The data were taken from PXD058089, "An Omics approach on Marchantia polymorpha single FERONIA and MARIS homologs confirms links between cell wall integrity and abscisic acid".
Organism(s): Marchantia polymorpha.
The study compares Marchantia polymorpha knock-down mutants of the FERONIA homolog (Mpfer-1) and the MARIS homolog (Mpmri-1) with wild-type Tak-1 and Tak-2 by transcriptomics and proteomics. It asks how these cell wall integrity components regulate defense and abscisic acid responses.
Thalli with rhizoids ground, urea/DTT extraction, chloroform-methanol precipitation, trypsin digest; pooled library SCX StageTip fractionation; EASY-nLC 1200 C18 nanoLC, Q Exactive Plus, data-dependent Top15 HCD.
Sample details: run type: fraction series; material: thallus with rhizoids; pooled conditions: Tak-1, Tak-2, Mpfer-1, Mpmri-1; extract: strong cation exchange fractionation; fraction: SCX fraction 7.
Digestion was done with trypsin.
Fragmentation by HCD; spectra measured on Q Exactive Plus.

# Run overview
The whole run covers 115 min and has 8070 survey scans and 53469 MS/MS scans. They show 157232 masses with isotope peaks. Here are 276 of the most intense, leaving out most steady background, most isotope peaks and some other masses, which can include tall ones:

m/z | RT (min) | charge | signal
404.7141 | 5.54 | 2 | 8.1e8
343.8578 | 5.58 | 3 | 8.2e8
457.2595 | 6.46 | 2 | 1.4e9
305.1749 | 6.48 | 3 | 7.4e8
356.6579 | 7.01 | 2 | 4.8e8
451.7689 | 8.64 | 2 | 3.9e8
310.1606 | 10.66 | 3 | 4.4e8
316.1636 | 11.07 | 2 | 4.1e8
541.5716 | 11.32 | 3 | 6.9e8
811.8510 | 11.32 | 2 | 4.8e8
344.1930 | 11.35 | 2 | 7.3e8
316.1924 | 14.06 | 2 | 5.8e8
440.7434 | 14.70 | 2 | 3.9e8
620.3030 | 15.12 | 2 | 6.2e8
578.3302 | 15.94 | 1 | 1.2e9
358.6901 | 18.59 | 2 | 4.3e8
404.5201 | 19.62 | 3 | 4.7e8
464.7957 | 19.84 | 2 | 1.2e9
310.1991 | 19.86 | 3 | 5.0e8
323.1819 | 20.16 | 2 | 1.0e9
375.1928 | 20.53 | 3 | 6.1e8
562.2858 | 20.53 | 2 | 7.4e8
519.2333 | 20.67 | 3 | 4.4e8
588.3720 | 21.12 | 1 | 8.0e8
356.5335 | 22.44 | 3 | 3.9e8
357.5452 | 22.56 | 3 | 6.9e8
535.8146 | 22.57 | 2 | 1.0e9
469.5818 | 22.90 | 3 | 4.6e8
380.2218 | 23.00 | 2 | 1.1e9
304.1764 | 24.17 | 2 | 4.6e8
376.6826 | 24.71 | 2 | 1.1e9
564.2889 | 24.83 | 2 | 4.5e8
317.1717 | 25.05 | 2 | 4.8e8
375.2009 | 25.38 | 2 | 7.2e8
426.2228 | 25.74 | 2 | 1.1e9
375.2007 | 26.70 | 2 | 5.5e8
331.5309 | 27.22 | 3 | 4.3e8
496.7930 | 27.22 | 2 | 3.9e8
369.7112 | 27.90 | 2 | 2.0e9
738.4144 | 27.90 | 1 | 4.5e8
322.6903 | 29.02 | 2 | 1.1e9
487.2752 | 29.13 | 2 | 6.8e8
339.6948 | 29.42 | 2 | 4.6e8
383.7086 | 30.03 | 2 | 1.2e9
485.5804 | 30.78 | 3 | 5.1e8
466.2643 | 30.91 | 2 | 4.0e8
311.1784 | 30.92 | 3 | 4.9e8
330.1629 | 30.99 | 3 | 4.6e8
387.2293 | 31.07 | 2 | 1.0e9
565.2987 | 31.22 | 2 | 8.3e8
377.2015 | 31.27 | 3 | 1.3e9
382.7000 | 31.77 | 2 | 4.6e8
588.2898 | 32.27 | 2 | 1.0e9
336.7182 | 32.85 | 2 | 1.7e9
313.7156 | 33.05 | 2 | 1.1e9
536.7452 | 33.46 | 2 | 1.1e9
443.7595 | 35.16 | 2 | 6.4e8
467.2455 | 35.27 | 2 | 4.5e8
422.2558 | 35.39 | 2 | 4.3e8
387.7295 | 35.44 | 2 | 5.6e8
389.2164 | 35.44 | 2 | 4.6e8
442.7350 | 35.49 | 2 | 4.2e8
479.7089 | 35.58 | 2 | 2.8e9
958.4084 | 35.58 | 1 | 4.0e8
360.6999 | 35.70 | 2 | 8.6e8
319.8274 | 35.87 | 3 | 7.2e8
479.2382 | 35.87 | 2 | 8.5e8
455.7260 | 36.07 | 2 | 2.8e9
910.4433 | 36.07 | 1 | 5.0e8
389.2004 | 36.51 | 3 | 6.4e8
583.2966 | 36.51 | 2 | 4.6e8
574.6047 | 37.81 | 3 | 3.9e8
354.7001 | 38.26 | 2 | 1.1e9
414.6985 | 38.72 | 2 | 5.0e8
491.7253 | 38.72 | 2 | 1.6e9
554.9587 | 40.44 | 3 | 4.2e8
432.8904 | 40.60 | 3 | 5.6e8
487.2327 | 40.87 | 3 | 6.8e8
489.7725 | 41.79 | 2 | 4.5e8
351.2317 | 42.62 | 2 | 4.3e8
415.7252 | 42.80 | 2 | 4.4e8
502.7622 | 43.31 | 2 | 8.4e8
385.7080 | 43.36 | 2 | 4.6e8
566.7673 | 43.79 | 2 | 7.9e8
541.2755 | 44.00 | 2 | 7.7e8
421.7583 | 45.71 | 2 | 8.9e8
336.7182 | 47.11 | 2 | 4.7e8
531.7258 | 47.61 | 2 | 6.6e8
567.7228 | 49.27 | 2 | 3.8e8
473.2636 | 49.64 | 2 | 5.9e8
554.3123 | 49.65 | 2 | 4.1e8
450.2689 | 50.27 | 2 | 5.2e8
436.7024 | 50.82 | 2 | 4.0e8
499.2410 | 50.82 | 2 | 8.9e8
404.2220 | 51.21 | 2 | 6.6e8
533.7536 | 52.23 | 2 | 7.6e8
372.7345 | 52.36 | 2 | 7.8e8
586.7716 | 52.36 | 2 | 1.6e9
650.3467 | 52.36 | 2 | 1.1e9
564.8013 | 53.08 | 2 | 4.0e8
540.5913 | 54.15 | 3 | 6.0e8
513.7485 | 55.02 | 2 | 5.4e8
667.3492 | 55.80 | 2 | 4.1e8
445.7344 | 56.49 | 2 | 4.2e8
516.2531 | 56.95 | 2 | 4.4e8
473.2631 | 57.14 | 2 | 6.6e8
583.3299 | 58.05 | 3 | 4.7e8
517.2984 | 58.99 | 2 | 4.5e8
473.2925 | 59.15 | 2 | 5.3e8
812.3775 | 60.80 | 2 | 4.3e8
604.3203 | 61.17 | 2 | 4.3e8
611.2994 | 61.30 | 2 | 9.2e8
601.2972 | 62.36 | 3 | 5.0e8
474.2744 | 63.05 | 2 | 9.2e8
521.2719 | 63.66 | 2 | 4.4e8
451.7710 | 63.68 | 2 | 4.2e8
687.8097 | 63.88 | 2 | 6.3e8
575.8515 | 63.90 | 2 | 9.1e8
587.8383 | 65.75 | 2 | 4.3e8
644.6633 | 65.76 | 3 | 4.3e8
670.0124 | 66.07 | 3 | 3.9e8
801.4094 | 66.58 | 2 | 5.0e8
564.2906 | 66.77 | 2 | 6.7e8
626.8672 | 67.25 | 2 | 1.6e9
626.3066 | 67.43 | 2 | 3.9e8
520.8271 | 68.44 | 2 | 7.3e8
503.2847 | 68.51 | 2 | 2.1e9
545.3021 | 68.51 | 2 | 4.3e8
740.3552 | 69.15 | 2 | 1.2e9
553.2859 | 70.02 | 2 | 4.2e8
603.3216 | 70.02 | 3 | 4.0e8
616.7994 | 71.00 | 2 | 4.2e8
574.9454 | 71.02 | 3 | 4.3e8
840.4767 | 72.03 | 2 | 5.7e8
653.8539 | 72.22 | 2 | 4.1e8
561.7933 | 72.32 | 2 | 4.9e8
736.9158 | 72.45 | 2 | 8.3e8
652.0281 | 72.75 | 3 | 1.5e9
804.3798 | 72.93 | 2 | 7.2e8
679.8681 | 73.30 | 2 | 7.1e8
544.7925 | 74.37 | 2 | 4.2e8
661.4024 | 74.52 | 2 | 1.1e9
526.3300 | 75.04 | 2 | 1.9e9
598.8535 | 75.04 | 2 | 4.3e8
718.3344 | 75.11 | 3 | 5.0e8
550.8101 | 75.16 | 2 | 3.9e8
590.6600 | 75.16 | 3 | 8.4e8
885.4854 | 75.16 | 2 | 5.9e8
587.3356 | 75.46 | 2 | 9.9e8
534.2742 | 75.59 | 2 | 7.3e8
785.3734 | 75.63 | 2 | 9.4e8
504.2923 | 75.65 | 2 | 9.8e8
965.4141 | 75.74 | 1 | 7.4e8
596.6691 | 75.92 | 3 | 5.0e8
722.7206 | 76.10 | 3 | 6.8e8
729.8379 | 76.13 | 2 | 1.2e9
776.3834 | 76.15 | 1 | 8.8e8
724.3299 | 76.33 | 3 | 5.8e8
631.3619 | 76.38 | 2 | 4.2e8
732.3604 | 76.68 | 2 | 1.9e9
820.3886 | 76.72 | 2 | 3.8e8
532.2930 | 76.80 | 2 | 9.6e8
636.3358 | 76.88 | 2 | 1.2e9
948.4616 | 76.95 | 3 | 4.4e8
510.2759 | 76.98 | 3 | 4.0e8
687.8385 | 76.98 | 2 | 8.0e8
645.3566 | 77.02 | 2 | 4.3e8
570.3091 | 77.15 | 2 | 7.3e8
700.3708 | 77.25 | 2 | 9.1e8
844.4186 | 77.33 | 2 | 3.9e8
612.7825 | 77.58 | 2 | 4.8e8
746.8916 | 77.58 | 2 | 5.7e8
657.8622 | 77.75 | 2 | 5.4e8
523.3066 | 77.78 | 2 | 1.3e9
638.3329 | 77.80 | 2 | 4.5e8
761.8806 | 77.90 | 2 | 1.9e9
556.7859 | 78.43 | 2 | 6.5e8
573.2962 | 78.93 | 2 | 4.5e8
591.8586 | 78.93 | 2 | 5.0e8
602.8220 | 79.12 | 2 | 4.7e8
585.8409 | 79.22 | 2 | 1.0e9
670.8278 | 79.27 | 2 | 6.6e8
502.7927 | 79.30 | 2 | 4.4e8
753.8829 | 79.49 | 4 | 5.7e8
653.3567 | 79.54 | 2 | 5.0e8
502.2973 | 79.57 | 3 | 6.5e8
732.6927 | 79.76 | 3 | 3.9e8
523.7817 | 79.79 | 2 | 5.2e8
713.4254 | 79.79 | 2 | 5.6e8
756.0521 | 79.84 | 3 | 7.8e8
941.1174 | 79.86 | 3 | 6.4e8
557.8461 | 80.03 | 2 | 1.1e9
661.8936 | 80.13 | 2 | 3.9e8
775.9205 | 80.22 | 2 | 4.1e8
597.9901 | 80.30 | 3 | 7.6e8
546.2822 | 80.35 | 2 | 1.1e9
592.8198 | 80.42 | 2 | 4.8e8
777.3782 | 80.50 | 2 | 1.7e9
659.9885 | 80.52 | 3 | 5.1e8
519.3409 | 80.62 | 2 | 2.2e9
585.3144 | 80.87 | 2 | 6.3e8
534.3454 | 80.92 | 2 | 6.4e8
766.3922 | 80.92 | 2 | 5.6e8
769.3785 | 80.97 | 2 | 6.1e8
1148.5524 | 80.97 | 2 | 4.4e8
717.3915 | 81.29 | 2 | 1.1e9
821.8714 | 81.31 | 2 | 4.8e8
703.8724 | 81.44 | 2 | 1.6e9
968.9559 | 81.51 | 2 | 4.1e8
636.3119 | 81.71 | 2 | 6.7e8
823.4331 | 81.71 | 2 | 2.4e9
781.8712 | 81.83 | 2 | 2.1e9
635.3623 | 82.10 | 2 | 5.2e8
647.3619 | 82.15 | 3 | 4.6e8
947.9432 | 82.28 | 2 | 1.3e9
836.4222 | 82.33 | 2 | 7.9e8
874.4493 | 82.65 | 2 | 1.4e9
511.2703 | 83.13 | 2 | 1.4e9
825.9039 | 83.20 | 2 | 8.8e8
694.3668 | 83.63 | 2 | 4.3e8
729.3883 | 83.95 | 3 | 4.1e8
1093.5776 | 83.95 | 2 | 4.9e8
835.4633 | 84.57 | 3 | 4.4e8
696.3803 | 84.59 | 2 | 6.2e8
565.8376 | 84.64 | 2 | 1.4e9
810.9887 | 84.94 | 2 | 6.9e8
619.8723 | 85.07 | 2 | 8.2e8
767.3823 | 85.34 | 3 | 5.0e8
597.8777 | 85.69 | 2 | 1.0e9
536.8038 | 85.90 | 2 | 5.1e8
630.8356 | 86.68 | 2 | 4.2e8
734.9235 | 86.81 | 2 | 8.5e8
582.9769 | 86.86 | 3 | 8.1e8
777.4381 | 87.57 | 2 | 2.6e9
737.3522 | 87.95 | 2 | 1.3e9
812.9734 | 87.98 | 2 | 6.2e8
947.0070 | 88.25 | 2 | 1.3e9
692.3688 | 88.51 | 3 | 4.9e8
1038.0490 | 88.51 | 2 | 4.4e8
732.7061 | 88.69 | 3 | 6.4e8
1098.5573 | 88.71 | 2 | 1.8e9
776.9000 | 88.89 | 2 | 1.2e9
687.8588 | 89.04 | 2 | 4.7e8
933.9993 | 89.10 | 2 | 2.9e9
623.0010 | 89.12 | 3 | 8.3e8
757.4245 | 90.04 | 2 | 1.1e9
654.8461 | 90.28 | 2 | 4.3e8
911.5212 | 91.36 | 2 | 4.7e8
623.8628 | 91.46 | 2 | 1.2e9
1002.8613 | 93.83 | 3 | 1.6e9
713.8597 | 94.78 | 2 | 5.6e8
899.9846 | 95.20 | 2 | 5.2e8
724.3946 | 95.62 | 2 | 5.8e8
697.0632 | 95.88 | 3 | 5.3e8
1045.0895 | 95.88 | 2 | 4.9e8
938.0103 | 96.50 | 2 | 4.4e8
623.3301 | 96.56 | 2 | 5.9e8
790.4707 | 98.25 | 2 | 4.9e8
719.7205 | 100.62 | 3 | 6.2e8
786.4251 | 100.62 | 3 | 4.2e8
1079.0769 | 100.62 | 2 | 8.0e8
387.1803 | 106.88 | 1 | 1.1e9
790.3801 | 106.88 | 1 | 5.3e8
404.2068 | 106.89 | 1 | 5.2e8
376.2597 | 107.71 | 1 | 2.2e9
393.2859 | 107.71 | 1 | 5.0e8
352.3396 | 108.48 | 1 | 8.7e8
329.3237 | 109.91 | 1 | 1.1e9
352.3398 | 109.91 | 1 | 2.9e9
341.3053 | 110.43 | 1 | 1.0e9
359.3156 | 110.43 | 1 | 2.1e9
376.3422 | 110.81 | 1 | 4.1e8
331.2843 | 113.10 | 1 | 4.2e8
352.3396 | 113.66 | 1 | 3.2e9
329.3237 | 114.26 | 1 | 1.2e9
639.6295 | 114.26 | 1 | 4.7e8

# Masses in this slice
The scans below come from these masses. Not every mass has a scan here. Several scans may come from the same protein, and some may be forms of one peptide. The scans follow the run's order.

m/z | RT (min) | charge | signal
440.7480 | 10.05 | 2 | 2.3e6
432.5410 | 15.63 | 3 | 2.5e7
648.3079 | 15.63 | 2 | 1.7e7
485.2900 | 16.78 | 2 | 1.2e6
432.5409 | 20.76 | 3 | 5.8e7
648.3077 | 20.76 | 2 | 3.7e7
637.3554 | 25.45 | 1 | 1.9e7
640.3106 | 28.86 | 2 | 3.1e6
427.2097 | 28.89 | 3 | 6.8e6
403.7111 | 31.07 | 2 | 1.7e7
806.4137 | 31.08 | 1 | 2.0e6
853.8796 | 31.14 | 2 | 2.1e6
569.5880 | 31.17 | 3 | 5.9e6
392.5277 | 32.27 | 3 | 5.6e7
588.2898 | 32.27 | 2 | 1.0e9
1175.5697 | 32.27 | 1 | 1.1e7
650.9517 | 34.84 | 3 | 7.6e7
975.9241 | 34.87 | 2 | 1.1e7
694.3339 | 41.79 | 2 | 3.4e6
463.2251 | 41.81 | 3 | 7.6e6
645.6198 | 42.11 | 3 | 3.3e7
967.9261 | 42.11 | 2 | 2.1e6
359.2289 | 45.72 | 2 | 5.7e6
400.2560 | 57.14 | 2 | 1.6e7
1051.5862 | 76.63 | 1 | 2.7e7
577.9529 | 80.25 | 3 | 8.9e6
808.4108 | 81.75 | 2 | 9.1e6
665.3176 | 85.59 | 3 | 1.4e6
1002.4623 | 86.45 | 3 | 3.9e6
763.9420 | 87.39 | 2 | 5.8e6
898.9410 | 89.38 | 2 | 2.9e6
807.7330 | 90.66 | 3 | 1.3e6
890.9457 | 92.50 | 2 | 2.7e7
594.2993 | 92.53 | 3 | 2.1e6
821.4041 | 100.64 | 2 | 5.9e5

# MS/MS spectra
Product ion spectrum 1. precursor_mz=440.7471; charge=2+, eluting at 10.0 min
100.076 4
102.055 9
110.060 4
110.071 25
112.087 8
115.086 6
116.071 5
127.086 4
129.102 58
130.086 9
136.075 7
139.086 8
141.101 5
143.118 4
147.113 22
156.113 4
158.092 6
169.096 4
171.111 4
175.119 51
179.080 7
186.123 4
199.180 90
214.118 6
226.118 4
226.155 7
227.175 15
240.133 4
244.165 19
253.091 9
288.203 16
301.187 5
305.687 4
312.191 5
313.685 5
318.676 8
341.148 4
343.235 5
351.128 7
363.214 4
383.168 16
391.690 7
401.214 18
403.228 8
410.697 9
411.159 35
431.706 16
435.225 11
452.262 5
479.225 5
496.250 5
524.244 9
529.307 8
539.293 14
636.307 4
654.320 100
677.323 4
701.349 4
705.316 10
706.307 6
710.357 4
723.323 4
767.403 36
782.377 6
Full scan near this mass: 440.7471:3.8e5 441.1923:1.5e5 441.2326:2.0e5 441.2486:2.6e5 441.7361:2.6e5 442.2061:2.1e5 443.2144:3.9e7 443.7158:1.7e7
Assignment: IIDSAHPK [99%]
Protein: Uncharacterized protein (AXG93_2482s1100, A0A176VDK1)
Labelled peaks:
110.071  immonium H
129.102  y1-H2O
130.086  y1-NH3
147.113  y1
199.180  a2
226.155  y2-H2O
227.175  b2
244.165  y2
363.214  y3-H2O
411.159  int DSAH
452.262  y4
539.293  y5
636.307  y6-H2O
654.320  y6
767.403  y7

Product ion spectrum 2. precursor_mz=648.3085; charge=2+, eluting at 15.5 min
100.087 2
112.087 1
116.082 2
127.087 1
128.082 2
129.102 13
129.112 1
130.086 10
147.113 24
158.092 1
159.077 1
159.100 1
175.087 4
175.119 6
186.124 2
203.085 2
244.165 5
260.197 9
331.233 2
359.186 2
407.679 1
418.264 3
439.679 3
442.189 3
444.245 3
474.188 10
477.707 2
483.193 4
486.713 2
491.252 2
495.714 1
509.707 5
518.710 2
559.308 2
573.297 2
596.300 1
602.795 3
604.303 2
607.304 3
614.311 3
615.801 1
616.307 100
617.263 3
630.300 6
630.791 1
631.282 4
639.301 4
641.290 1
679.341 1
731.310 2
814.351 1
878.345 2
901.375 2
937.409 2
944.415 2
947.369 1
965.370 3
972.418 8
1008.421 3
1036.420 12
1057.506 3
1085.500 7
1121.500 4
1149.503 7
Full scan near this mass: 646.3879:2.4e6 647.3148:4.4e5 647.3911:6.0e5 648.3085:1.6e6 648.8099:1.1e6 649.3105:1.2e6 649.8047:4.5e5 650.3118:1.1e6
Assignment: AMREEGGM[+15.9949]SAIK [99%]
Protein: Glutamine synthetase (Mp_1g24330, A0AAF6ATS9)
Labelled peaks:
112.087  immonium R-NH3
129.102  y1-H2O
129.112  immonium R
130.086  y1-NH3
147.113  y1
175.087  a2
203.085  b2
260.197  y2
331.233  y3
359.186  b3
418.264  y4
439.679  b8^2+
474.188  b9-H2O^2+
483.193  b9^2+
509.707  b10-H2O^2+
518.710  b10^2+
604.303  y6-H2O
616.307  p-CH4SO^2+
617.263  b5
639.301  p-H2O^2+
679.341  y7
731.310  b7
814.351  b8-CH4SO
878.345  b8
901.375  b9-CH4SO
947.369  b9-H2O
965.370  b9
972.418  b10-CH4SO
1008.421  a10
1036.420  b10
1085.500  b11-CH4SO
1121.500  a11
1149.503  b11

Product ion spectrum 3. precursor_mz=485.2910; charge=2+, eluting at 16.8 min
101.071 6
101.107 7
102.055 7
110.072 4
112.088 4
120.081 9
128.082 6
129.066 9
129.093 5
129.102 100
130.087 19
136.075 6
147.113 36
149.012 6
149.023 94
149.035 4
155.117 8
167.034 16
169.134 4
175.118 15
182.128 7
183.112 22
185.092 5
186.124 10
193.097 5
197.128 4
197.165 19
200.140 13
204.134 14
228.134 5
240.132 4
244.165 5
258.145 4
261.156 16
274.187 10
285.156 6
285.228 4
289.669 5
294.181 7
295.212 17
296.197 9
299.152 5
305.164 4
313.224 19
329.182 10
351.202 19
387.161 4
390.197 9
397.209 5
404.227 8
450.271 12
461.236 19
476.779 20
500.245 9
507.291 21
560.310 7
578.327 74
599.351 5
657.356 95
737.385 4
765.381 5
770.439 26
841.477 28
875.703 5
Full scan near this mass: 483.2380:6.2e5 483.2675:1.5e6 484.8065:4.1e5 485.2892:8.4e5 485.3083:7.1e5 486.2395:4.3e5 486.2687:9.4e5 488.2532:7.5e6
Assignment: KALPVAEGGK [99%]
Protein: Uncharacterized protein (AXG93_2482s1100, A0A176VDK1)
Labelled peaks:
101.107  a1
102.055  immonium E
129.102  y1-H2O
130.087  y1-NH3
147.113  y1
169.134  int PV-CO
182.128  b2-H2O
183.112  b2-NH3
186.124  y2-H2O
197.128  int PV
200.140  b2
204.134  y2
261.156  y3
285.228  a3
295.212  b3-H2O
296.197  b3-NH3
313.224  b3
329.182  y7^2+
390.197  y4
397.209  int PVAE
461.236  y5
476.779  p-NH3^2+
560.310  y6
657.356  y7
770.439  y8
841.477  y9

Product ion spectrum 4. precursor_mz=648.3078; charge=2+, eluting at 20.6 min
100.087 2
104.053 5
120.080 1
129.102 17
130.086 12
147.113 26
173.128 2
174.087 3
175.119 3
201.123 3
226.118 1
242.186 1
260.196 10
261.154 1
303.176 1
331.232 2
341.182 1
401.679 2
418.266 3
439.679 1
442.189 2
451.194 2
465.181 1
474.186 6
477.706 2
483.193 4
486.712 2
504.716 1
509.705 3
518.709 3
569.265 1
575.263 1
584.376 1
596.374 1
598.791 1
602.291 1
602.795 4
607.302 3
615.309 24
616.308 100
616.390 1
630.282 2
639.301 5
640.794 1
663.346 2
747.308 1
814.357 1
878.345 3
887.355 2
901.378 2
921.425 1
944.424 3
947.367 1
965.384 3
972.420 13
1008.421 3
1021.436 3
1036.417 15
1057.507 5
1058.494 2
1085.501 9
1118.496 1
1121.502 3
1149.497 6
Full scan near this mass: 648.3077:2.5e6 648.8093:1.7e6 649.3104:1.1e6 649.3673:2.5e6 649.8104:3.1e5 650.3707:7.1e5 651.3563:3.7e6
The same precursor as scan 2, but 5 min later. A modification may sit on another residue here, which would move the fragments between the two sites. Recurring here: scan 2's b9^2+, b10, b10^2+, b11, y1, y2, y3 and y4.
Assignment: AM[+15.9949]REEGGMSAIK [99%]
Protein: Glutamine synthetase (Mp_1g24330, A0AAF6ATS9)
Labelled peaks:
104.053  immonium M
129.102  y1-H2O
130.086  y1-NH3
147.113  y1
242.186  y2-H2O
260.196  y2
331.232  y3
418.266  y4
439.679  b8^2+
474.186  b9-H2O^2+
483.193  b9^2+
509.705  b10-H2O^2+
518.709  b10^2+
569.265  b5-CH4SO
616.308  p-CH4SO^2+
639.301  p-H2O^2+
663.346  y7
747.308  b7
878.345  b8
901.378  b9-CH4SO
921.425  y9
947.367  b9-H2O
965.384  b9
972.420  b10-CH4SO
1008.421  a10
1036.417  b10
1085.501  b11-CH4SO
1121.502  a11
1149.497  b11

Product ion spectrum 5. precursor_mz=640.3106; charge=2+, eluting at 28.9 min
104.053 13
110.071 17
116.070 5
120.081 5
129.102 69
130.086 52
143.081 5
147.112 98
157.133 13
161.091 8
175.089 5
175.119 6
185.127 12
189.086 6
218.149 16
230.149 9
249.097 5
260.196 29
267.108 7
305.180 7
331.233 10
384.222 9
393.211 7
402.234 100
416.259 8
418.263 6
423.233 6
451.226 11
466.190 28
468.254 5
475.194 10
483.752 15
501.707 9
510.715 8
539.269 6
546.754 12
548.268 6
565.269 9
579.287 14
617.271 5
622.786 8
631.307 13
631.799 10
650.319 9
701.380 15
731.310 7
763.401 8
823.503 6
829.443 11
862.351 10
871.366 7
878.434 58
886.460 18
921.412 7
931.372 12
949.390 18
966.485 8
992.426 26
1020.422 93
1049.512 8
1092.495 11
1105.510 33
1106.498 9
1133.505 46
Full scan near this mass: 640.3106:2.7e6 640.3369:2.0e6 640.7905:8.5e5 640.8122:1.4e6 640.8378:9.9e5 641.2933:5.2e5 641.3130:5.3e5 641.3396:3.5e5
Against scan 4, this peptide measures about 15.99 Da lighter. The peaks in common include scan 4's y1, y2, y3 and y4. Shifted by that mass, divided by the ion's charge: that scan's b7 to 731.310, b8 to 862.351, b9 to 949.390, b9^2+ to 475.194, b10 to 1020.422.
Assignment: AMREEGGMSAIK [99%]
Protein: Glutamine synthetase (Mp_1g24330, A0AAF6ATS9)
Labelled peaks:
104.053  immonium M
129.102  y1-H2O
130.086  y1-NH3
147.112  y1
157.133  int AI-CO
175.089  a2
185.127  int AI
260.196  y2
331.233  y3
418.263  y4
466.190  b9-H2O^2+
475.194  b9^2+
501.707  b10-H2O^2+
510.715  b10^2+
539.269  y10^2+
617.271  b5
631.307  p-H2O^2+
631.799  p-NH3^2+
731.310  b7
862.351  b8
931.372  b9-H2O
949.390  b9
992.426  a10
1020.422  b10
1105.510  a11
1133.505  b11
Apparently also in the isolation window: TKYPQINEASK/2 at m/z 639.84, with b2 230.149, y3 305.180, b3 393.211, y5 548.268, y8 886.460

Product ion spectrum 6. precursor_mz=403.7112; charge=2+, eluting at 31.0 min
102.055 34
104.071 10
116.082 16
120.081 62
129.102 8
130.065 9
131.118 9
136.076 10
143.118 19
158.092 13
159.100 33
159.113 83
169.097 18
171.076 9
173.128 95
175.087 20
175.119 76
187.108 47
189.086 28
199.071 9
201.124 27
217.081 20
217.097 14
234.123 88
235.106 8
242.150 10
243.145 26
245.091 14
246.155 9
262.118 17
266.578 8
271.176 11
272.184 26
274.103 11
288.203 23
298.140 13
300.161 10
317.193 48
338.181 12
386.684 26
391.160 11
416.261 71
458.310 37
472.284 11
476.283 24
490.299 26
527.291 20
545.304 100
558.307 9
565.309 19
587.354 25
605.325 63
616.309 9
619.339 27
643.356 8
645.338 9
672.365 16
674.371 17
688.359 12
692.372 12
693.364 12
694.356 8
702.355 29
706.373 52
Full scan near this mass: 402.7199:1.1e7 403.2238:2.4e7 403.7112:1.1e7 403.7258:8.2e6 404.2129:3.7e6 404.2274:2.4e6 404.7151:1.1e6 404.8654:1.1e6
Assignment: NFEVAAR [99%]
Protein: SNU114 homolog (MARPO_0008s0107, A0A2R6XMT2)
Labelled peaks:
102.055  immonium E
120.081  immonium F
158.092  y1-NH3
175.119  y1
234.123  a2
242.150  int VAA
245.091  b2-NH3
246.155  y2
262.118  b2
317.193  y3
391.160  b3
416.261  y4
527.291  y5-H2O
545.304  y5
692.372  y6

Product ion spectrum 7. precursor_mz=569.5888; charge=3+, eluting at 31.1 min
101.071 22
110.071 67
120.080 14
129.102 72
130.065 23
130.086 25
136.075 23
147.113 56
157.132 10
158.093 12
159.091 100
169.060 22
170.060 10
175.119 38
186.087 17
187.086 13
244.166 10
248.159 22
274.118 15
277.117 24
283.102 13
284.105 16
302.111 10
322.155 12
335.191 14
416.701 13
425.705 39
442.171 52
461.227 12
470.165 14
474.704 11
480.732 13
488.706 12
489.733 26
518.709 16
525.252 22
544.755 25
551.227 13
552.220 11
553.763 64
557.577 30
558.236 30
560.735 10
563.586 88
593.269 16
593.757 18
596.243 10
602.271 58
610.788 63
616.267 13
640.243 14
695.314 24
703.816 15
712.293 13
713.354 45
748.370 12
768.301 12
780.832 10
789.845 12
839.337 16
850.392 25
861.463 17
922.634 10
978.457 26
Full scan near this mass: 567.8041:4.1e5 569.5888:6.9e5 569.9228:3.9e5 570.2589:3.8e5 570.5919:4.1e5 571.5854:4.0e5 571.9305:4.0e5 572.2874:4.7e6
Assignment: QGDWNGAGAHTNYSTK [99%]
Protein: Glutamine synthetase (Mp_1g24330, A0AAF6ATS9)
Labelled peaks:
101.071  a1
110.071  immonium H
129.102  y1-H2O
130.086  y1-NH3
136.075  immonium Y
147.113  y1
158.093  a2
159.091  y3-H2O^2+
169.060  b2-NH3
186.087  b2
248.159  y2
274.118  int DW-CO
283.102  b3-H2O
302.111  int DW
335.191  y3
416.701  y7-H2O^2+
425.705  y7^2+
461.227  y8^2+
470.165  b4-NH3
480.732  y9-H2O^2+
488.706  b10-H2O^2+
489.733  y9^2+
525.252  y10^2+
544.755  y11-H2O^2+
553.763  y11^2+
563.586  p-H2O^3+
596.243  b12-H2O^2+
602.271  y12-NH3^2+
610.788  y12^2+
640.243  b6-H2O
695.314  y13-NH3^2+
703.816  y13^2+
713.354  y6
768.301  b8-H2O
780.832  b15^2+
789.845  y15^2+
839.337  b9-H2O
850.392  y7
978.457  y9

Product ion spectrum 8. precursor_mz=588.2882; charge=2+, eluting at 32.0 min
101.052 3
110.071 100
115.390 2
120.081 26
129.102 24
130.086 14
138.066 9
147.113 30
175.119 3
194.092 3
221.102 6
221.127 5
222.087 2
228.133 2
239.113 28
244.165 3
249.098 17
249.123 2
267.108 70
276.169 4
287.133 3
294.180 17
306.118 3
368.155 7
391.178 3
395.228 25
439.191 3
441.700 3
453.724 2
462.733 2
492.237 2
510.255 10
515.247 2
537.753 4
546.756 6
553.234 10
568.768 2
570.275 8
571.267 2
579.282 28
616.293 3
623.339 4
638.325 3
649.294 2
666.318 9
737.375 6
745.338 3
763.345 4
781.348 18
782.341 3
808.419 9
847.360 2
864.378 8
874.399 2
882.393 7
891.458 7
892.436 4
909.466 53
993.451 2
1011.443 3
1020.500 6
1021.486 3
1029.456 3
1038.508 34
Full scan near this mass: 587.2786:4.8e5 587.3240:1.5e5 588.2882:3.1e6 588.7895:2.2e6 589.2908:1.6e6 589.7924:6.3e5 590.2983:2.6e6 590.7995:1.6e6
Assignment: HETANIDTFK [99%]
Protein: Glutamine synthetase (Mp_1g24330, A0AAF6ATS9)
Labelled peaks:
110.071  immonium H
120.081  immonium F
129.102  y1-H2O
130.086  y1-NH3
147.113  y1
221.127  int TF-CO
228.133  int NI
239.113  a2
249.098  b2-H2O
249.123  int TF
267.108  b2
276.169  y2-H2O
287.133  int TAN
294.180  y2
368.155  b3
391.178  b7^2+
395.228  y3
439.191  b4
441.700  b8^2+
510.255  y4
553.234  b5
579.282  p-H2O^2+
623.339  y5
638.325  a6
649.294  b6-NH3
666.318  b6
737.375  y6
781.348  b7
808.419  y7
864.378  b8-H2O
882.393  b8
891.458  y8-H2O
892.436  y8-NH3
909.466  y8
1011.443  b9-H2O
1020.500  y9-H2O
1021.486  y9-NH3
1029.456  b9
1038.508  y9

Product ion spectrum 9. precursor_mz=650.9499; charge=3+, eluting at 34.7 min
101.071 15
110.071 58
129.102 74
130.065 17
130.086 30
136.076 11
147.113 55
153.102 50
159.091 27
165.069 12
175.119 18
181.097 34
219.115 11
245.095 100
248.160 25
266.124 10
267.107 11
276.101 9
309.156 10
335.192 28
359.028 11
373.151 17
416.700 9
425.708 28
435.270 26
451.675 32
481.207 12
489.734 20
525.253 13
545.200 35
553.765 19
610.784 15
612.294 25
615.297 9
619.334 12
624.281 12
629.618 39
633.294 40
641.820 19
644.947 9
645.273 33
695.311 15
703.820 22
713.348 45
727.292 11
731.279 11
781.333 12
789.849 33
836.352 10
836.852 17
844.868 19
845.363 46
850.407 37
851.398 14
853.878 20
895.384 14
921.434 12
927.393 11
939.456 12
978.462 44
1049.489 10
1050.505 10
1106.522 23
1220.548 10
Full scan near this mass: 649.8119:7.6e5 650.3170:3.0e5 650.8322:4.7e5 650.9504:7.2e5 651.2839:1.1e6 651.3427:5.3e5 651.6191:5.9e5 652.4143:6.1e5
Against scan 7, this peptide measures about 244.08 Da heavier. Shared peaks include that scan's y7^2+, y9, y9^2+, y10^2+, y11^2+, y12^2+, y13^2+ and y15^2+.
Assignment: PM[+15.9949]QGDWNGAGAHTNYSTK [98%]
Protein: Glutamine synthetase (Mp_1g24330, A0AAF6ATS9)
Labelled peaks:
101.071  immonium Q
110.071  immonium H
129.102  y1-H2O
130.086  y1-NH3
136.076  immonium Y
147.113  y1
159.091  immonium W
181.097  b2-CH4SO
245.095  b2
248.160  y2
266.124  int GAH
276.101  int M[+15.9949]Q
309.156  b3-CH4SO
335.192  y3
373.151  b3
416.700  y7-H2O^2+
425.708  y7^2+
489.734  y9^2+
525.253  y10^2+
545.200  b5
553.765  y11^2+
610.784  y12^2+
612.294  y5
629.618  p-CH4SO^3+
644.947  p-H2O^3+
645.273  p-NH3^3+
695.311  y13-NH3^2+
703.820  y13^2+
713.348  y6
727.292  b14^2+
731.279  b6
781.333  y15-NH3^2+
789.849  y15^2+
844.868  y16-H2O^2+
845.363  y16-NH3^2+
850.407  y7
853.878  y16^2+
921.434  y8
927.393  y17^2+
978.462  y9
1049.489  y10
1106.522  y11
1220.548  y12

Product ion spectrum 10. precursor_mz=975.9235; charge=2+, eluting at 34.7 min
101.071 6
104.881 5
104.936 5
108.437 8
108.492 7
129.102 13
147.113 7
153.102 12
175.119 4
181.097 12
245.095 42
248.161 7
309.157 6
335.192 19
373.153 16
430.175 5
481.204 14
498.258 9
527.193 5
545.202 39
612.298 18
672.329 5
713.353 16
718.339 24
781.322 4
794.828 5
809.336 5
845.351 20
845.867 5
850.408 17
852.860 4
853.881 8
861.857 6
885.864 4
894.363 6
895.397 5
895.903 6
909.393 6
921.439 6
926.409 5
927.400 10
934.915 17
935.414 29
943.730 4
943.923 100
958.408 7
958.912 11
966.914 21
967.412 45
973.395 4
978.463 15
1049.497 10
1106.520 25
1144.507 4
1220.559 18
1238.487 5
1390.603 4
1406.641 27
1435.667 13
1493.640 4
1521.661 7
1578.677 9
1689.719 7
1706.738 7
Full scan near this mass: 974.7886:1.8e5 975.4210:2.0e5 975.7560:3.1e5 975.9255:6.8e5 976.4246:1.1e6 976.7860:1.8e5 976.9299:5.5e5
Same neutral mass as scan 9, in a different charge state and at about the same time. The peaks in common include that scan's y7, y8, y9, y10, y11, y12, y16^2+ and y17^2+.
Assignment: PM[+15.9949]QGDWNGAGAHTNYSTK [99%]
Protein: Glutamine synthetase (Mp_1g24330, A0AAF6ATS9)
Labelled peaks:
101.071  immonium Q
129.102  y1-H2O
147.113  y1
181.097  b2-CH4SO
245.095  b2
248.161  y2
309.157  b3-CH4SO
335.192  y3
373.153  b3
430.175  b4
481.204  b5-CH4SO
498.258  y4
527.193  b5-H2O
545.202  b5
612.298  y5
713.353  y6
781.322  b7-CH4SO
845.351  y16-NH3^2+
850.408  y7
853.881  y16^2+
894.363  b17-NH3^2+
895.397  y17-CH4SO^2+
895.903  y17-CH4SO^2+ iso1
921.439  y8
927.400  y17^2+
943.923  p-CH4SO^2+
966.914  p-H2O^2+
967.412  p-NH3^2+
973.395  b9
978.463  y9
1049.497  y10
1106.520  y11
1220.559  y12
1238.487  b12
1406.641  y13
1521.661  y14
1578.677  y15
1689.719  y16-NH3
1706.738  y16

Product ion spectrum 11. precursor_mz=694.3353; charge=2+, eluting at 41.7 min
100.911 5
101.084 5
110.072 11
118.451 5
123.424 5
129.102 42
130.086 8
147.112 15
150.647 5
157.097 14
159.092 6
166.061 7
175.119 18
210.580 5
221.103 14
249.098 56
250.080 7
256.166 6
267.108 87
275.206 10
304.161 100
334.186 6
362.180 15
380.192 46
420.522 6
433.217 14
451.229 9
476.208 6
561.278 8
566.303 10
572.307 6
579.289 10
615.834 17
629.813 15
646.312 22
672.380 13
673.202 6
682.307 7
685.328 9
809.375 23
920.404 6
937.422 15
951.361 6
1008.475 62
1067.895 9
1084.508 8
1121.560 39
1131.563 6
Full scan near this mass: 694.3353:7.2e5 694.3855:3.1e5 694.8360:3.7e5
Assignment: EHIAQYGLGN[+0.9840]ER [99%]
Protein: Glutamine synthetase (Mp_1g24330, A0AAF6ATS9)
Labelled peaks:
110.072  immonium H
175.119  y1
249.098  b2-H2O
267.108  b2
304.161  y2
362.180  b3-H2O
380.192  b3
433.217  b4-H2O
451.229  b4
476.208  y4
561.278  y10^2+
579.289  b5
629.813  y11^2+
646.312  y6
685.328  p-H2O^2+
809.375  y7
920.404  y8-NH3
937.422  y8
1008.475  y9
1084.508  b10
1121.560  y10

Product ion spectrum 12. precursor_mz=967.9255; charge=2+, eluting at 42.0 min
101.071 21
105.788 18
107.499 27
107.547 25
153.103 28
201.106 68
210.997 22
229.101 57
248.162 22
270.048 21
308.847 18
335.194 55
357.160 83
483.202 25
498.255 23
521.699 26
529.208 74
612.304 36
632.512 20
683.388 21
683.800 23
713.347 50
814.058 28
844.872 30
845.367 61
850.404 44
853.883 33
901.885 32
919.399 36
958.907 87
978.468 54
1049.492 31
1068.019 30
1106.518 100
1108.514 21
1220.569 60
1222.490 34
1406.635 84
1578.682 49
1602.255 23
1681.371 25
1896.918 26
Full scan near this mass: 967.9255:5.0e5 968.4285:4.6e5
Compared with scan 9, the neutral mass is about 15.99 Da lighter. Recurring here: that scan's y5, y6, y7, y9, y10, y11, y12 and y16^2+. Shifted by that mass, divided by the ion's charge: scan 9's b2 to 229.101, b3 to 357.160, b5 to 529.208, y17^2+ to 919.399.
Assignment: PMQGDWNGAGAHTNYSTK [99%]
Protein: Glutamine synthetase (Mp_1g24330, A0AAF6ATS9)
Labelled peaks:
101.071  immonium Q
201.106  a2
229.101  b2
248.162  y2
335.194  y3
357.160  b3
498.255  y4
529.208  b5
612.304  y5
713.347  y6
844.872  y16-H2O^2+
845.367  y16-NH3^2+
850.404  y7
853.883  y16^2+
919.399  y17^2+
958.907  p-H2O^2+
978.468  y9
1049.492  y10
1106.518  y11
1220.569  y12
1222.490  b12
1406.635  y13
1578.682  y15

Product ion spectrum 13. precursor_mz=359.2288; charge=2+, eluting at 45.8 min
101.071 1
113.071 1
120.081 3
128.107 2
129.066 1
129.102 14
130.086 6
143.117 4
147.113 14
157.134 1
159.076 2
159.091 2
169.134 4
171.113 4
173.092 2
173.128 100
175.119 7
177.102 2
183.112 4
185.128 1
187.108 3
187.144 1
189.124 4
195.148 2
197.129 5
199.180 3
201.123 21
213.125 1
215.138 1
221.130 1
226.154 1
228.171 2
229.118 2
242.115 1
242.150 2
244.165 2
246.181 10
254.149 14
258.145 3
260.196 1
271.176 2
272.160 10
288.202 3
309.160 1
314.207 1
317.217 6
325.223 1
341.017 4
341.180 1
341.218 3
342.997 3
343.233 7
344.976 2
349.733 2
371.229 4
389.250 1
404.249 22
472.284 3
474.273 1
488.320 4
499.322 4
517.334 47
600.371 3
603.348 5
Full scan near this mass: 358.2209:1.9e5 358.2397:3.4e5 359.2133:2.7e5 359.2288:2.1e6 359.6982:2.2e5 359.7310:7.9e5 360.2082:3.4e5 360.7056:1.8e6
Assignment: SLLSAVK [98%]
Protein: SNU114 homolog (MARPO_0008s0107, A0A2R6XMT2)
Labelled peaks:
129.102  y1-H2O
130.086  y1-NH3
143.117  int AV-CO
147.113  y1
159.076  int SA
171.113  int AV
173.128  a2
183.112  b2-H2O
201.123  b2
228.171  y2-H2O
246.181  y2
254.149  int LSA-H2O
258.145  int SAV
272.160  int LSA
314.207  b3
317.217  y3
371.229  int LSAV
404.249  y4
499.322  y5-H2O
517.334  y5

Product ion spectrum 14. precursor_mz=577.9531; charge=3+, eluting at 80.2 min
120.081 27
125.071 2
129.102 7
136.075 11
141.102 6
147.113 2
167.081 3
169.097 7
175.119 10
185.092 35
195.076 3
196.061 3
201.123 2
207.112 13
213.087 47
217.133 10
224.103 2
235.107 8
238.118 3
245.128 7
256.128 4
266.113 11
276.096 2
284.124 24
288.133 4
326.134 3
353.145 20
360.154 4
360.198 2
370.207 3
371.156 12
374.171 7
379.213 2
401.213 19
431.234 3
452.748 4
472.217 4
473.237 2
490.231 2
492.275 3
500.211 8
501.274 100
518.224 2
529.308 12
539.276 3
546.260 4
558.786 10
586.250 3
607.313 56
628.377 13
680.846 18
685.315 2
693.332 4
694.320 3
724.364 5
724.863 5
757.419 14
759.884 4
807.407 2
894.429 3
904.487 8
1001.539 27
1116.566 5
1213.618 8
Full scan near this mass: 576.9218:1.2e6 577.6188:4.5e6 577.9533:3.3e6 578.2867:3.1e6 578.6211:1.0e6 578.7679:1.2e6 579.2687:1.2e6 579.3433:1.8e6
Assignment: DPASFPDPFEVKPER via the M+1 peak [99%]
Protein: Cytochrome P450 (AXG93_4689s1550, A0A176WKJ1)
Labelled peaks:
120.081  immonium F
141.102  int PA-CO
169.097  int PA
175.119  y1
185.092  a2
195.076  b2-H2O
207.112  int SF-CO
213.087  b2
217.133  int FP-CO
235.107  int SF
245.128  int FP
256.128  a3
266.113  b3-H2O
284.124  b3
353.145  b4-H2O
360.154  int FPD
370.207  y6-H2O^2+
371.156  b4
374.171  int PFE
379.213  y6^2+
401.213  y3
452.748  y7^2+
473.237  int PFEV
490.231  a5
500.211  b5-H2O
501.274  y8^2+
518.224  b5
529.308  y4
539.276  y14^3+
558.786  y9^2+
586.250  int PDPFE
607.313  y10^2+
628.377  y5
680.846  y11^2+
685.315  int PDPFEV
724.364  y12^2+
724.863  y12^2+ iso1
757.419  y6
759.884  y13^2+
904.487  y7
1001.539  y8
1116.566  y9
1213.618  y10

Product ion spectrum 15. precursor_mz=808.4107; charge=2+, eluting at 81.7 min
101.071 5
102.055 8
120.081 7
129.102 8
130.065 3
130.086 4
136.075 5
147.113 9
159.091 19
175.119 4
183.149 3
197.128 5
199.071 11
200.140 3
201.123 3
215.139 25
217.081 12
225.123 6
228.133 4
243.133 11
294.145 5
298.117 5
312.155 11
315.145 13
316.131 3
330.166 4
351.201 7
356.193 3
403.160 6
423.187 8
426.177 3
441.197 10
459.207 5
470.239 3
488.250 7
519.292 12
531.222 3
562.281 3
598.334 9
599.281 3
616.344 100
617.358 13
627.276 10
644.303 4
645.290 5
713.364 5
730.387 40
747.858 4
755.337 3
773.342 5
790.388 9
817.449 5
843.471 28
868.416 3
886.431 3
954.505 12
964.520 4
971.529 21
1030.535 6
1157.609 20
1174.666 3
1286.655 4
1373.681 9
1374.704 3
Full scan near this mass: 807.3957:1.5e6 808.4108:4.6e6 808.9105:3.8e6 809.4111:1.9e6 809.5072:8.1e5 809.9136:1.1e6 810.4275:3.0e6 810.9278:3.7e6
Assignment: ELSEWQINPPAGFK [99%]
Protein: UBC core domain-containing protein (AXG93_4461s1330, A0A176WQQ3)
Labelled peaks:
101.071  immonium Q
102.055  a1
120.081  immonium F
129.102  y1-H2O
130.086  y1-NH3
147.113  y1
159.091  immonium W
199.071  int SE-H2O
200.140  int IN-CO
201.123  int LS
215.139  a2
217.081  int SE
225.123  b2-H2O
228.133  int IN
243.133  b2
298.117  int EW-H2O
312.155  b3-H2O
315.145  int WQ
316.131  int EW
330.166  b3
351.201  y3
356.193  int QIN
403.160  int SEW
441.197  b4-H2O
459.207  b4
470.239  int PPAGF
519.292  y5
531.222  int SEWQ
616.344  y6
627.276  b5-H2O
645.290  b5
713.364  y7-NH3
730.387  y7
755.337  b6-H2O
773.342  b6
843.471  y8
868.416  b7-H2O
886.431  b7
954.505  y9-NH3
971.529  y9
1157.609  y10
1286.655  y11
1373.681  y12

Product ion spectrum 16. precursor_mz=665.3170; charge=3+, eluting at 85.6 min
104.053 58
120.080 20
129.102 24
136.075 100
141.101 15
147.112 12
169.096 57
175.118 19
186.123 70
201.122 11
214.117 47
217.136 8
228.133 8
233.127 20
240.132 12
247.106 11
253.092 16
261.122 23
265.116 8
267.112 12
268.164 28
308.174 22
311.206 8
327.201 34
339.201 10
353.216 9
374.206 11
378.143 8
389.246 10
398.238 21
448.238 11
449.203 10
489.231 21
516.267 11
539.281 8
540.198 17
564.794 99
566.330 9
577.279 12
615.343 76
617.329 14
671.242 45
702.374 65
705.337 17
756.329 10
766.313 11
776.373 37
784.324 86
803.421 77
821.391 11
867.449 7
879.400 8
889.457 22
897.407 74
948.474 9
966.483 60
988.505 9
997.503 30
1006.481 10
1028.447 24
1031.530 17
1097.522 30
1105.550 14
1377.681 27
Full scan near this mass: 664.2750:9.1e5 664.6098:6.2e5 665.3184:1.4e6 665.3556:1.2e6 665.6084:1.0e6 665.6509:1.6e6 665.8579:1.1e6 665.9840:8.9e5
Assignment: DHTADMLLMYTSPELTR [99%]
Protein: Uncharacterized protein (AXG93_2482s1100, A0A176VDK1)
Labelled peaks:
104.053  immonium M
136.075  immonium Y
175.118  y1
186.123  y3-H2O^2+
247.106  int YT-H2O
253.092  b2
265.116  int YT
308.174  y5^2+
389.246  y3
449.203  b8^2+
540.198  b5
615.343  y5
671.242  b6
702.374  y6
756.329  a7
766.313  b7-H2O
776.373  y13-H2O^2+
784.324  b7
803.421  y7
879.400  b8-H2O
897.407  b8
948.474  y8-H2O
966.483  y8
1028.447  b9
1097.522  y9
Apparently also in the isolation window: NVLAPAVPYLDKPEYVIAQETAEK/4 at m/z 665.36, with y1 147.112, b2 214.117, b3 327.201, b4 398.238, y4 448.238, b6 566.330, y5 577.279, y6 705.337, y8 889.457, y12 1377.681

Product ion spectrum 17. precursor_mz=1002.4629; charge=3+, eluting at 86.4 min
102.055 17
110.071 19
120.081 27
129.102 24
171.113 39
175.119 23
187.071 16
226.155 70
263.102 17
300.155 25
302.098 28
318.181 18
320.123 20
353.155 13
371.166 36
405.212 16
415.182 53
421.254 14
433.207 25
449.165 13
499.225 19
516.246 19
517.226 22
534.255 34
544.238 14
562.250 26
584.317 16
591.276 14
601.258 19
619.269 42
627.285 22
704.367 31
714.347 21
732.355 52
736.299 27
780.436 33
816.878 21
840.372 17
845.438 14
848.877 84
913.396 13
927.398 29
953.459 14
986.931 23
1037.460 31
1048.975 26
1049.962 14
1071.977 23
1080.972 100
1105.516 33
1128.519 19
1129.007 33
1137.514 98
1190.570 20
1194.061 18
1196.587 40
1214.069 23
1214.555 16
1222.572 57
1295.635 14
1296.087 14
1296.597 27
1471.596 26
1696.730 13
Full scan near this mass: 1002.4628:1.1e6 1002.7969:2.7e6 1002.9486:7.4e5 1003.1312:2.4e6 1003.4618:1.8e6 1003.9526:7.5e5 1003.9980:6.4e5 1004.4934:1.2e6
Assignment: LGEDFGIISTFEPKPM[+15.9949]QGDWNGAGAHTN [95%]
Protein: Glutamine synthetase (Mp_1g24330, A0AAF6ATS9)
Labelled peaks:
102.055  immonium E
110.071  immonium H
120.081  immonium F
171.113  b2
187.071  int GE
226.155  int PK
263.102  int DF
300.155  b3
302.098  int GED
318.181  int FGI
320.123  int DFG
353.155  y3-H2O
371.166  y3
415.182  b4
433.207  int DFGI
449.165  int GEDF
499.225  y5
534.255  a5
544.238  b5-H2O
562.250  b5
591.276  a6
601.258  b6-H2O
619.269  b6
627.285  y7
714.347  b7-H2O
732.355  b7
736.299  y14^2+
816.878  y16-CH4SO^2+
840.372  y16-NH3^2+
845.438  b8
848.877  y16^2+
913.396  y17^2+
927.398  y9
986.931  y18^2+
1037.460  y19^2+
1048.975  y20-CH4SO^2+
1071.977  y20-H2O^2+
1080.972  y20^2+
1105.516  y21-CH4SO^2+
1128.519  y21-H2O^2+
1129.007  y21-NH3^2+
1137.514  y21^2+
1190.570  y23-CH4SO^2+
1194.061  y22^2+
1214.069  y23-NH3^2+
1222.572  y23^2+
1296.087  y24^2+
1296.597  y24^2+ iso1
1471.596  y14
1696.730  y16

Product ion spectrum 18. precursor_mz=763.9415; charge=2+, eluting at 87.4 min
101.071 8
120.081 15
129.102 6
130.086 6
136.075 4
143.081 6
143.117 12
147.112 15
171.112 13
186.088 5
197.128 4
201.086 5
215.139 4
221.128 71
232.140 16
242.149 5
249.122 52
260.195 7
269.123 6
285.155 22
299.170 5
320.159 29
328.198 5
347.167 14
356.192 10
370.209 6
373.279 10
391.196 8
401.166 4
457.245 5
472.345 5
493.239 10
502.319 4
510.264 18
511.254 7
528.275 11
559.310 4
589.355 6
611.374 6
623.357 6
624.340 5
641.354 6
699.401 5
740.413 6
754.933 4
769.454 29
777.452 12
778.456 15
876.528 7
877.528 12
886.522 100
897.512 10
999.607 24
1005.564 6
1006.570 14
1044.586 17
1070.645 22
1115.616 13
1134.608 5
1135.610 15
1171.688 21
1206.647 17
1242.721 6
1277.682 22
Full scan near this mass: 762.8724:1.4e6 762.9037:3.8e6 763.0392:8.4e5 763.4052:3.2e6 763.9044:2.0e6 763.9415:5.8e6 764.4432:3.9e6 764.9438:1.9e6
Assignment: GLNATAIPSLSLLEK [98%]
Protein: a variant or close relative of Uncharacterized protein (AXG93_2482s1100, A0A176VDK1)
Labelled peaks:
129.102  y1-H2O
130.086  y1-NH3
143.117  a2
147.112  y1
171.112  b2
285.155  b3
299.170  int LNA
328.198  a4
356.192  b4
502.319  y4
510.264  b6-H2O
511.254  b6-NH3
528.275  b6
589.355  y5
611.374  int PSLSLL
624.340  b7-NH3
641.354  b7
754.933  p-H2O^2+
886.522  y8
999.607  y9
1070.645  y10
1171.688  y11
1242.721  y12
Apparently also in the isolation window: TFAAEEVSSMVLIK/2 at m/z 762.90, with b2 249.122, y2 260.195, b3 320.159, y3 373.279, b4 391.196, y4 472.345, y7 777.452, y9 1005.564, y10 1134.608

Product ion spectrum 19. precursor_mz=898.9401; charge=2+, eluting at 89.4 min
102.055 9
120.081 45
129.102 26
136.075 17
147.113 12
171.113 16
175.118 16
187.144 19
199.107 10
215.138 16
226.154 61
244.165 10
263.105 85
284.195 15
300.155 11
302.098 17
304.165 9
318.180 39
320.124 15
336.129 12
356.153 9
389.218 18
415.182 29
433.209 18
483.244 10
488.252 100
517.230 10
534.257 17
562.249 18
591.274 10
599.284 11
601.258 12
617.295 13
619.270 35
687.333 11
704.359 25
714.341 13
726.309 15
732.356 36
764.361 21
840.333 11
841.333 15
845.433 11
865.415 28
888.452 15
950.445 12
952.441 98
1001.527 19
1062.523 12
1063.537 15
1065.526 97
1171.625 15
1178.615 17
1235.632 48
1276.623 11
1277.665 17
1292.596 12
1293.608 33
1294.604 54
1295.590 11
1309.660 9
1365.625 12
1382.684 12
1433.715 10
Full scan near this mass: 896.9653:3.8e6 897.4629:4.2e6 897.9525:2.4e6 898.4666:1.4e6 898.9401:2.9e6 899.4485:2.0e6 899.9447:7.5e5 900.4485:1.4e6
Relative to scan 17, this peptide measures about 1208.50 Da lighter. Shared peaks include that scan's b2, b3, b4, b5, b6, b7 and b8.
Assignment: LGEDFGIISTFEPKPM[+15.9949] [98%]
Protein: Glutamine synthetase (Mp_1g24330, A0AAF6ATS9)
Labelled peaks:
102.055  immonium E
120.081  immonium F
171.113  b2
199.107  y2-CH4SO
226.154  int PK
263.105  y2
284.195  int GII
300.155  b3
302.098  int GED
318.180  int FGI
320.124  int DFG
415.182  b4
433.209  int DFGI
488.252  y4
534.257  a5
562.249  b5
591.274  a6
599.284  y5-H2O
601.258  b6-H2O
617.295  y5
619.270  b6
704.359  a7
714.341  b7-H2O
732.356  b7
764.361  y6
845.433  b8
865.415  y7
952.441  y8
1001.527  y9-CH4SO
1065.526  y9
1178.615  y10
1235.632  y11

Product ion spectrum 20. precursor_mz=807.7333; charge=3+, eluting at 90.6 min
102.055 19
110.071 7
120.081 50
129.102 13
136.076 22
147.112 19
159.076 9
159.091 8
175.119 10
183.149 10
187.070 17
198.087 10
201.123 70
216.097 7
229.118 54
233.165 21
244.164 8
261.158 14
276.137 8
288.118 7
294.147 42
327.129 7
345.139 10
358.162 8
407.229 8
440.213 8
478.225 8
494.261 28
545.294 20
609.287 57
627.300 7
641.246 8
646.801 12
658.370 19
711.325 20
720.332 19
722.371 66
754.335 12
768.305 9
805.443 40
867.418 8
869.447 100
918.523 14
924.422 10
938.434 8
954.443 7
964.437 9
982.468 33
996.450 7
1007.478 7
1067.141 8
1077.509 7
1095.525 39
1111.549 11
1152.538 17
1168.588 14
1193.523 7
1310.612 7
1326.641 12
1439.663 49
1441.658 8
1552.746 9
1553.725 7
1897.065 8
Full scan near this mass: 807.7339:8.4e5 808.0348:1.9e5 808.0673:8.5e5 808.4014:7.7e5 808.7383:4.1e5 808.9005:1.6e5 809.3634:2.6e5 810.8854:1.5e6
Assignment: VEESGEHTILGTGEIFLDSIM[+15.9949]K [99%]
Protein: SNU114 homolog (MARPO_0008s0107, A0A2R6XMT2)
Labelled peaks:
102.055  immonium E
110.071  immonium H
120.081  immonium F
129.102  y1-H2O
147.112  y1
159.076  int GT
187.070  int GE
198.087  int GTG-H2O
201.123  a2
216.097  int GTG
229.118  b2
233.165  int IF-CO
261.158  int IF
276.137  y2-H2O
288.118  int TGE
294.147  y2
345.139  int GTGE
358.162  b3
407.229  y3
494.261  y4
545.294  y5-CH4SO
609.287  y5
627.300  b12^2+
646.801  b13-H2O^2+
658.370  y6-CH4SO
711.325  b14-H2O^2+
720.332  b14^2+
722.371  y6
768.305  b7
805.443  y7-CH4SO
869.447  y7
918.523  y8-CH4SO
964.437  b9-H2O
1077.509  b10-H2O
1095.525  b10
1111.549  y9
1152.538  b11
1168.588  y10
1310.612  b13
1326.641  y12
1439.663  b14
1552.746  b15

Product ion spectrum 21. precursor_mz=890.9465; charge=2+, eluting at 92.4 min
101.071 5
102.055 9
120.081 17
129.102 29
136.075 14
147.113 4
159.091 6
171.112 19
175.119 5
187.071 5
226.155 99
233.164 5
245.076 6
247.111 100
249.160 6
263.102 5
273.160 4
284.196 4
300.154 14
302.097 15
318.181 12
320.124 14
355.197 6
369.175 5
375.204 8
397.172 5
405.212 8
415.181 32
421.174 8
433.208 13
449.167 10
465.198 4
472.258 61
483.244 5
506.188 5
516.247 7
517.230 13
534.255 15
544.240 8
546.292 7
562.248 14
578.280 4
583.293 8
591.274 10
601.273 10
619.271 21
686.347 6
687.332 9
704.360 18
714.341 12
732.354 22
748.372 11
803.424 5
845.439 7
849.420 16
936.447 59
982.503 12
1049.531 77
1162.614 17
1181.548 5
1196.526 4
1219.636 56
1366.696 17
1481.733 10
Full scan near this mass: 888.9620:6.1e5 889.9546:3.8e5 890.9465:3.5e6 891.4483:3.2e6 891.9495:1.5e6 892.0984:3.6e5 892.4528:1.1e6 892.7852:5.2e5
Relative to scan 19, the neutral mass is about 15.99 Da lighter. Shared peaks include scan 19's b2, b3, b4, b5, b6, b7 and b8. Shifted by that mass: that scan's y2 to 247.111, y4 to 472.258, y6 to 748.372, y7 to 849.420, y8 to 936.447.
Assignment: LGEDFGIISTFEPKPM [99%]
Protein: Glutamine synthetase (Mp_1g24330, A0AAF6ATS9)
Labelled peaks:
102.055  immonium E
120.081  immonium F
171.112  b2
187.071  int GE
226.155  int PK
245.076  int ED
247.111  y2
263.102  int DF
284.196  int GII
300.154  b3
302.097  int GED
318.181  int FGI
320.124  int DFG
355.197  int EPK
375.204  y3
397.172  b4-H2O
415.181  b4
433.208  int DFGI
449.167  int GEDF
465.198  int STFE
472.258  y4
534.255  a5
544.240  b5-H2O
562.248  b5
583.293  y5-H2O
591.274  a6
619.271  b6
704.360  a7
714.341  b7-H2O
732.354  b7
748.372  y6
845.439  b8
849.420  y7
936.447  y8
1049.531  y9
1162.614  y10
1219.636  y11
1366.696  y12
1481.733  y13

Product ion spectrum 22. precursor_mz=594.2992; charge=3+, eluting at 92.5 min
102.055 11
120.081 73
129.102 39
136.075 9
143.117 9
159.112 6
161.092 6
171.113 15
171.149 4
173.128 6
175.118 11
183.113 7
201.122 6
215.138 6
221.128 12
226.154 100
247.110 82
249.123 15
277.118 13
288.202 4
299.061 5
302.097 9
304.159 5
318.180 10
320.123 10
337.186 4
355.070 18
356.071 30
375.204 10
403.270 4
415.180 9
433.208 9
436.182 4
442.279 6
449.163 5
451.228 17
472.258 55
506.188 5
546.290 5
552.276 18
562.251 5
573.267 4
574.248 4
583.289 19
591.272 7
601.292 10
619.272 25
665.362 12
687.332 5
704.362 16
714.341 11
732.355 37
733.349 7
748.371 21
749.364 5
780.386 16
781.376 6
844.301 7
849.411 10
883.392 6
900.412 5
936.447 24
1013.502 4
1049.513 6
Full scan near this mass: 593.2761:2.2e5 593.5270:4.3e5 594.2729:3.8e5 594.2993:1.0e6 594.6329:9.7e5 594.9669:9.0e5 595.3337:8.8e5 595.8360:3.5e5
Same neutral mass as scan 21, at another charge and at about the same time. Shared peaks include that scan's b6, b7, y2, y3, y4, y6, y7 and y8.
Assignment: LGEDFGIISTFEPKPM [99%]
Protein: Glutamine synthetase (Mp_1g24330, A0AAF6ATS9)
Labelled peaks:
102.055  immonium E
120.081  immonium F
143.117  a2
171.113  b2
173.128  int IS-CO
183.113  int IS-H2O
201.122  int IS
221.128  int TF-CO
226.154  int PK
247.110  y2
249.123  int TF
277.118  int FE
302.097  int GED
318.180  int FGI
320.123  int DFG
375.204  y3
415.180  b4
433.208  int DFGI
449.163  int GEDF
472.258  y4
562.251  b5
583.289  y5-H2O
591.272  a6
601.292  y5
619.272  b6
704.362  a7
714.341  b7-H2O
732.355  b7
748.371  y6
849.411  y7
936.447  y8

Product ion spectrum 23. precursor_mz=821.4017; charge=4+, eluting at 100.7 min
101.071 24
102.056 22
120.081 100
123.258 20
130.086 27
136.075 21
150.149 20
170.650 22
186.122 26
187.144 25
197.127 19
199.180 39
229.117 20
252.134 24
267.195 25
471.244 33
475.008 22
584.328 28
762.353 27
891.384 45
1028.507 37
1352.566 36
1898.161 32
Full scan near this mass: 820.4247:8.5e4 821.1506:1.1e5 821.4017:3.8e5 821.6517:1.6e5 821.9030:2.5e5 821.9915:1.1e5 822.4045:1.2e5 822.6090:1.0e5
Assignment: LIEDILSEDVLAQETLFGFEQEYTM[+15.9949]FGK via the M+1 peak [60%]
Protein: Glutamine synthetase (Mp_1g24330, A0AAF6ATS9), if the peptide is right
Labelled peaks:
101.071  immonium Q
102.056  immonium E
120.081  immonium F
130.086  y1-NH3
136.075  immonium Y
186.122  y2-H2O
199.180  a2
229.117  int DI
471.244  b4
584.328  b5
762.353  y6
891.384  y7
1028.507  b9
1352.566  y11

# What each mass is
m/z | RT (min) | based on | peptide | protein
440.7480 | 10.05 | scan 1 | IIDSAHPK | Uncharacterized protein (A0A176VDK1)
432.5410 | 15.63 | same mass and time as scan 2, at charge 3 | AMREEGGM[+15.9949]SAIK | Glutamine synthetase (A0AAF6ATS9)
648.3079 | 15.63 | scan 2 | AMREEGGM[+15.9949]SAIK | Glutamine synthetase (A0AAF6ATS9)
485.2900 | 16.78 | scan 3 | KALPVAEGGK | Uncharacterized protein (A0A176VDK1)
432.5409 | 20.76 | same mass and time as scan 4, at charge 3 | AM[+15.9949]REEGGMSAIK | Glutamine synthetase (A0AAF6ATS9)
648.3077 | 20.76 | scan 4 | AM[+15.9949]REEGGMSAIK | Glutamine synthetase (A0AAF6ATS9)
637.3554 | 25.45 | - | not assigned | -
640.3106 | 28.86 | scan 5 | AMREEGGMSAIK | Glutamine synthetase (A0AAF6ATS9)
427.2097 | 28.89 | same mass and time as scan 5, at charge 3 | AMREEGGMSAIK | Glutamine synthetase (A0AAF6ATS9)
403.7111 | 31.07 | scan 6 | NFEVAAR | SNU114 homolog (A0A2R6XMT2)
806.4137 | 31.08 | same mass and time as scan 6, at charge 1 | NFEVAAR | SNU114 homolog (A0A2R6XMT2)
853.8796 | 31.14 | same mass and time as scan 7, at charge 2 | QGDWNGAGAHTNYSTK | Glutamine synthetase (A0AAF6ATS9)
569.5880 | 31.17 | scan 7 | QGDWNGAGAHTNYSTK | Glutamine synthetase (A0AAF6ATS9)
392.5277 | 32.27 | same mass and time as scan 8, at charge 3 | HETANIDTFK | Glutamine synthetase (A0AAF6ATS9)
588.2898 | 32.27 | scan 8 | HETANIDTFK | Glutamine synthetase (A0AAF6ATS9)
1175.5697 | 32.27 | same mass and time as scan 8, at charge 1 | HETANIDTFK | Glutamine synthetase (A0AAF6ATS9)
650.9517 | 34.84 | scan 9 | PM[+15.9949]QGDWNGAGAHTNYSTK | Glutamine synthetase (A0AAF6ATS9)
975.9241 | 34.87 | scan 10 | PM[+15.9949]QGDWNGAGAHTNYSTK | Glutamine synthetase (A0AAF6ATS9)
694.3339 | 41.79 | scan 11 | EHIAQYGLGN[+0.9840]ER | Glutamine synthetase (A0AAF6ATS9)
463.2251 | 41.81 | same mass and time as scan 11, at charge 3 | EHIAQYGLGN[+0.9840]ER | Glutamine synthetase (A0AAF6ATS9)
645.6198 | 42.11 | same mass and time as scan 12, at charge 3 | PMQGDWNGAGAHTNYSTK | Glutamine synthetase (A0AAF6ATS9)
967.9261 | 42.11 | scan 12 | PMQGDWNGAGAHTNYSTK | Glutamine synthetase (A0AAF6ATS9)
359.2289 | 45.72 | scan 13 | SLLSAVK | SNU114 homolog (A0A2R6XMT2)
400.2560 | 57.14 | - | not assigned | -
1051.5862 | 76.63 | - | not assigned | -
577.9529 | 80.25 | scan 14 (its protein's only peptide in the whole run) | DPASFPDPFEVKPER via the M+1 peak | Cytochrome P450 (A0A176WKJ1) (rests on one peptide)
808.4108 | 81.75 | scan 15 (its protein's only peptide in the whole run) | ELSEWQINPPAGFK | UBC core domain-containing protein (A0A176WQQ3) (rests on one peptide)
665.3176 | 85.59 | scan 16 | DHTADMLLMYTSPELTR | Uncharacterized protein (A0A176VDK1)
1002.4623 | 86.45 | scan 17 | LGEDFGIISTFEPKPM[+15.9949]QGDWNGAGAHTN | Glutamine synthetase (A0AAF6ATS9)
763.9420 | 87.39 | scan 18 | GLNATAIPSLSLLEK | a variant or close relative of Uncharacterized protein (A0A176VDK1)
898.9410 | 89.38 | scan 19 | LGEDFGIISTFEPKPM[+15.9949] | Glutamine synthetase (A0AAF6ATS9)
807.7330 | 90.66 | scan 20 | VEESGEHTILGTGEIFLDSIM[+15.9949]K | SNU114 homolog (A0A2R6XMT2)
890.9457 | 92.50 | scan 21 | LGEDFGIISTFEPKPM | Glutamine synthetase (A0AAF6ATS9)
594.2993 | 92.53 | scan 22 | LGEDFGIISTFEPKPM | Glutamine synthetase (A0AAF6ATS9)
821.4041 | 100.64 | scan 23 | LIEDILSEDVLAQETLFGFEQEYTM[+15.9949]FGK via the M+1 peak (uncertain) | Glutamine synthetase (A0AAF6ATS9), if the peptide is right

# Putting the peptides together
- Scans 1, 3, 16 and 18: 4 peptides of Uncharacterized protein (AXG93_2482s1100, A0A176VDK1) or of its close relatives.
- Scans 2, 4, 5, 7, 8, 9, 10, 11, 12, 17, 19, 21 and 22: 7 peptides of Glutamine synthetase (Mp_1g24330, A0AAF6ATS9). These scans cover residues 300-343, 355-366 and 372-381 of its 430 residues. Scan 23 may belong here too.
- Scans 6, 13 and 20: 3 peptides of SNU114 homolog (MARPO_0008s0107, A0A2R6XMT2). These scans cover residues 114-120, 639-660 and 775-781 of its 990 residues.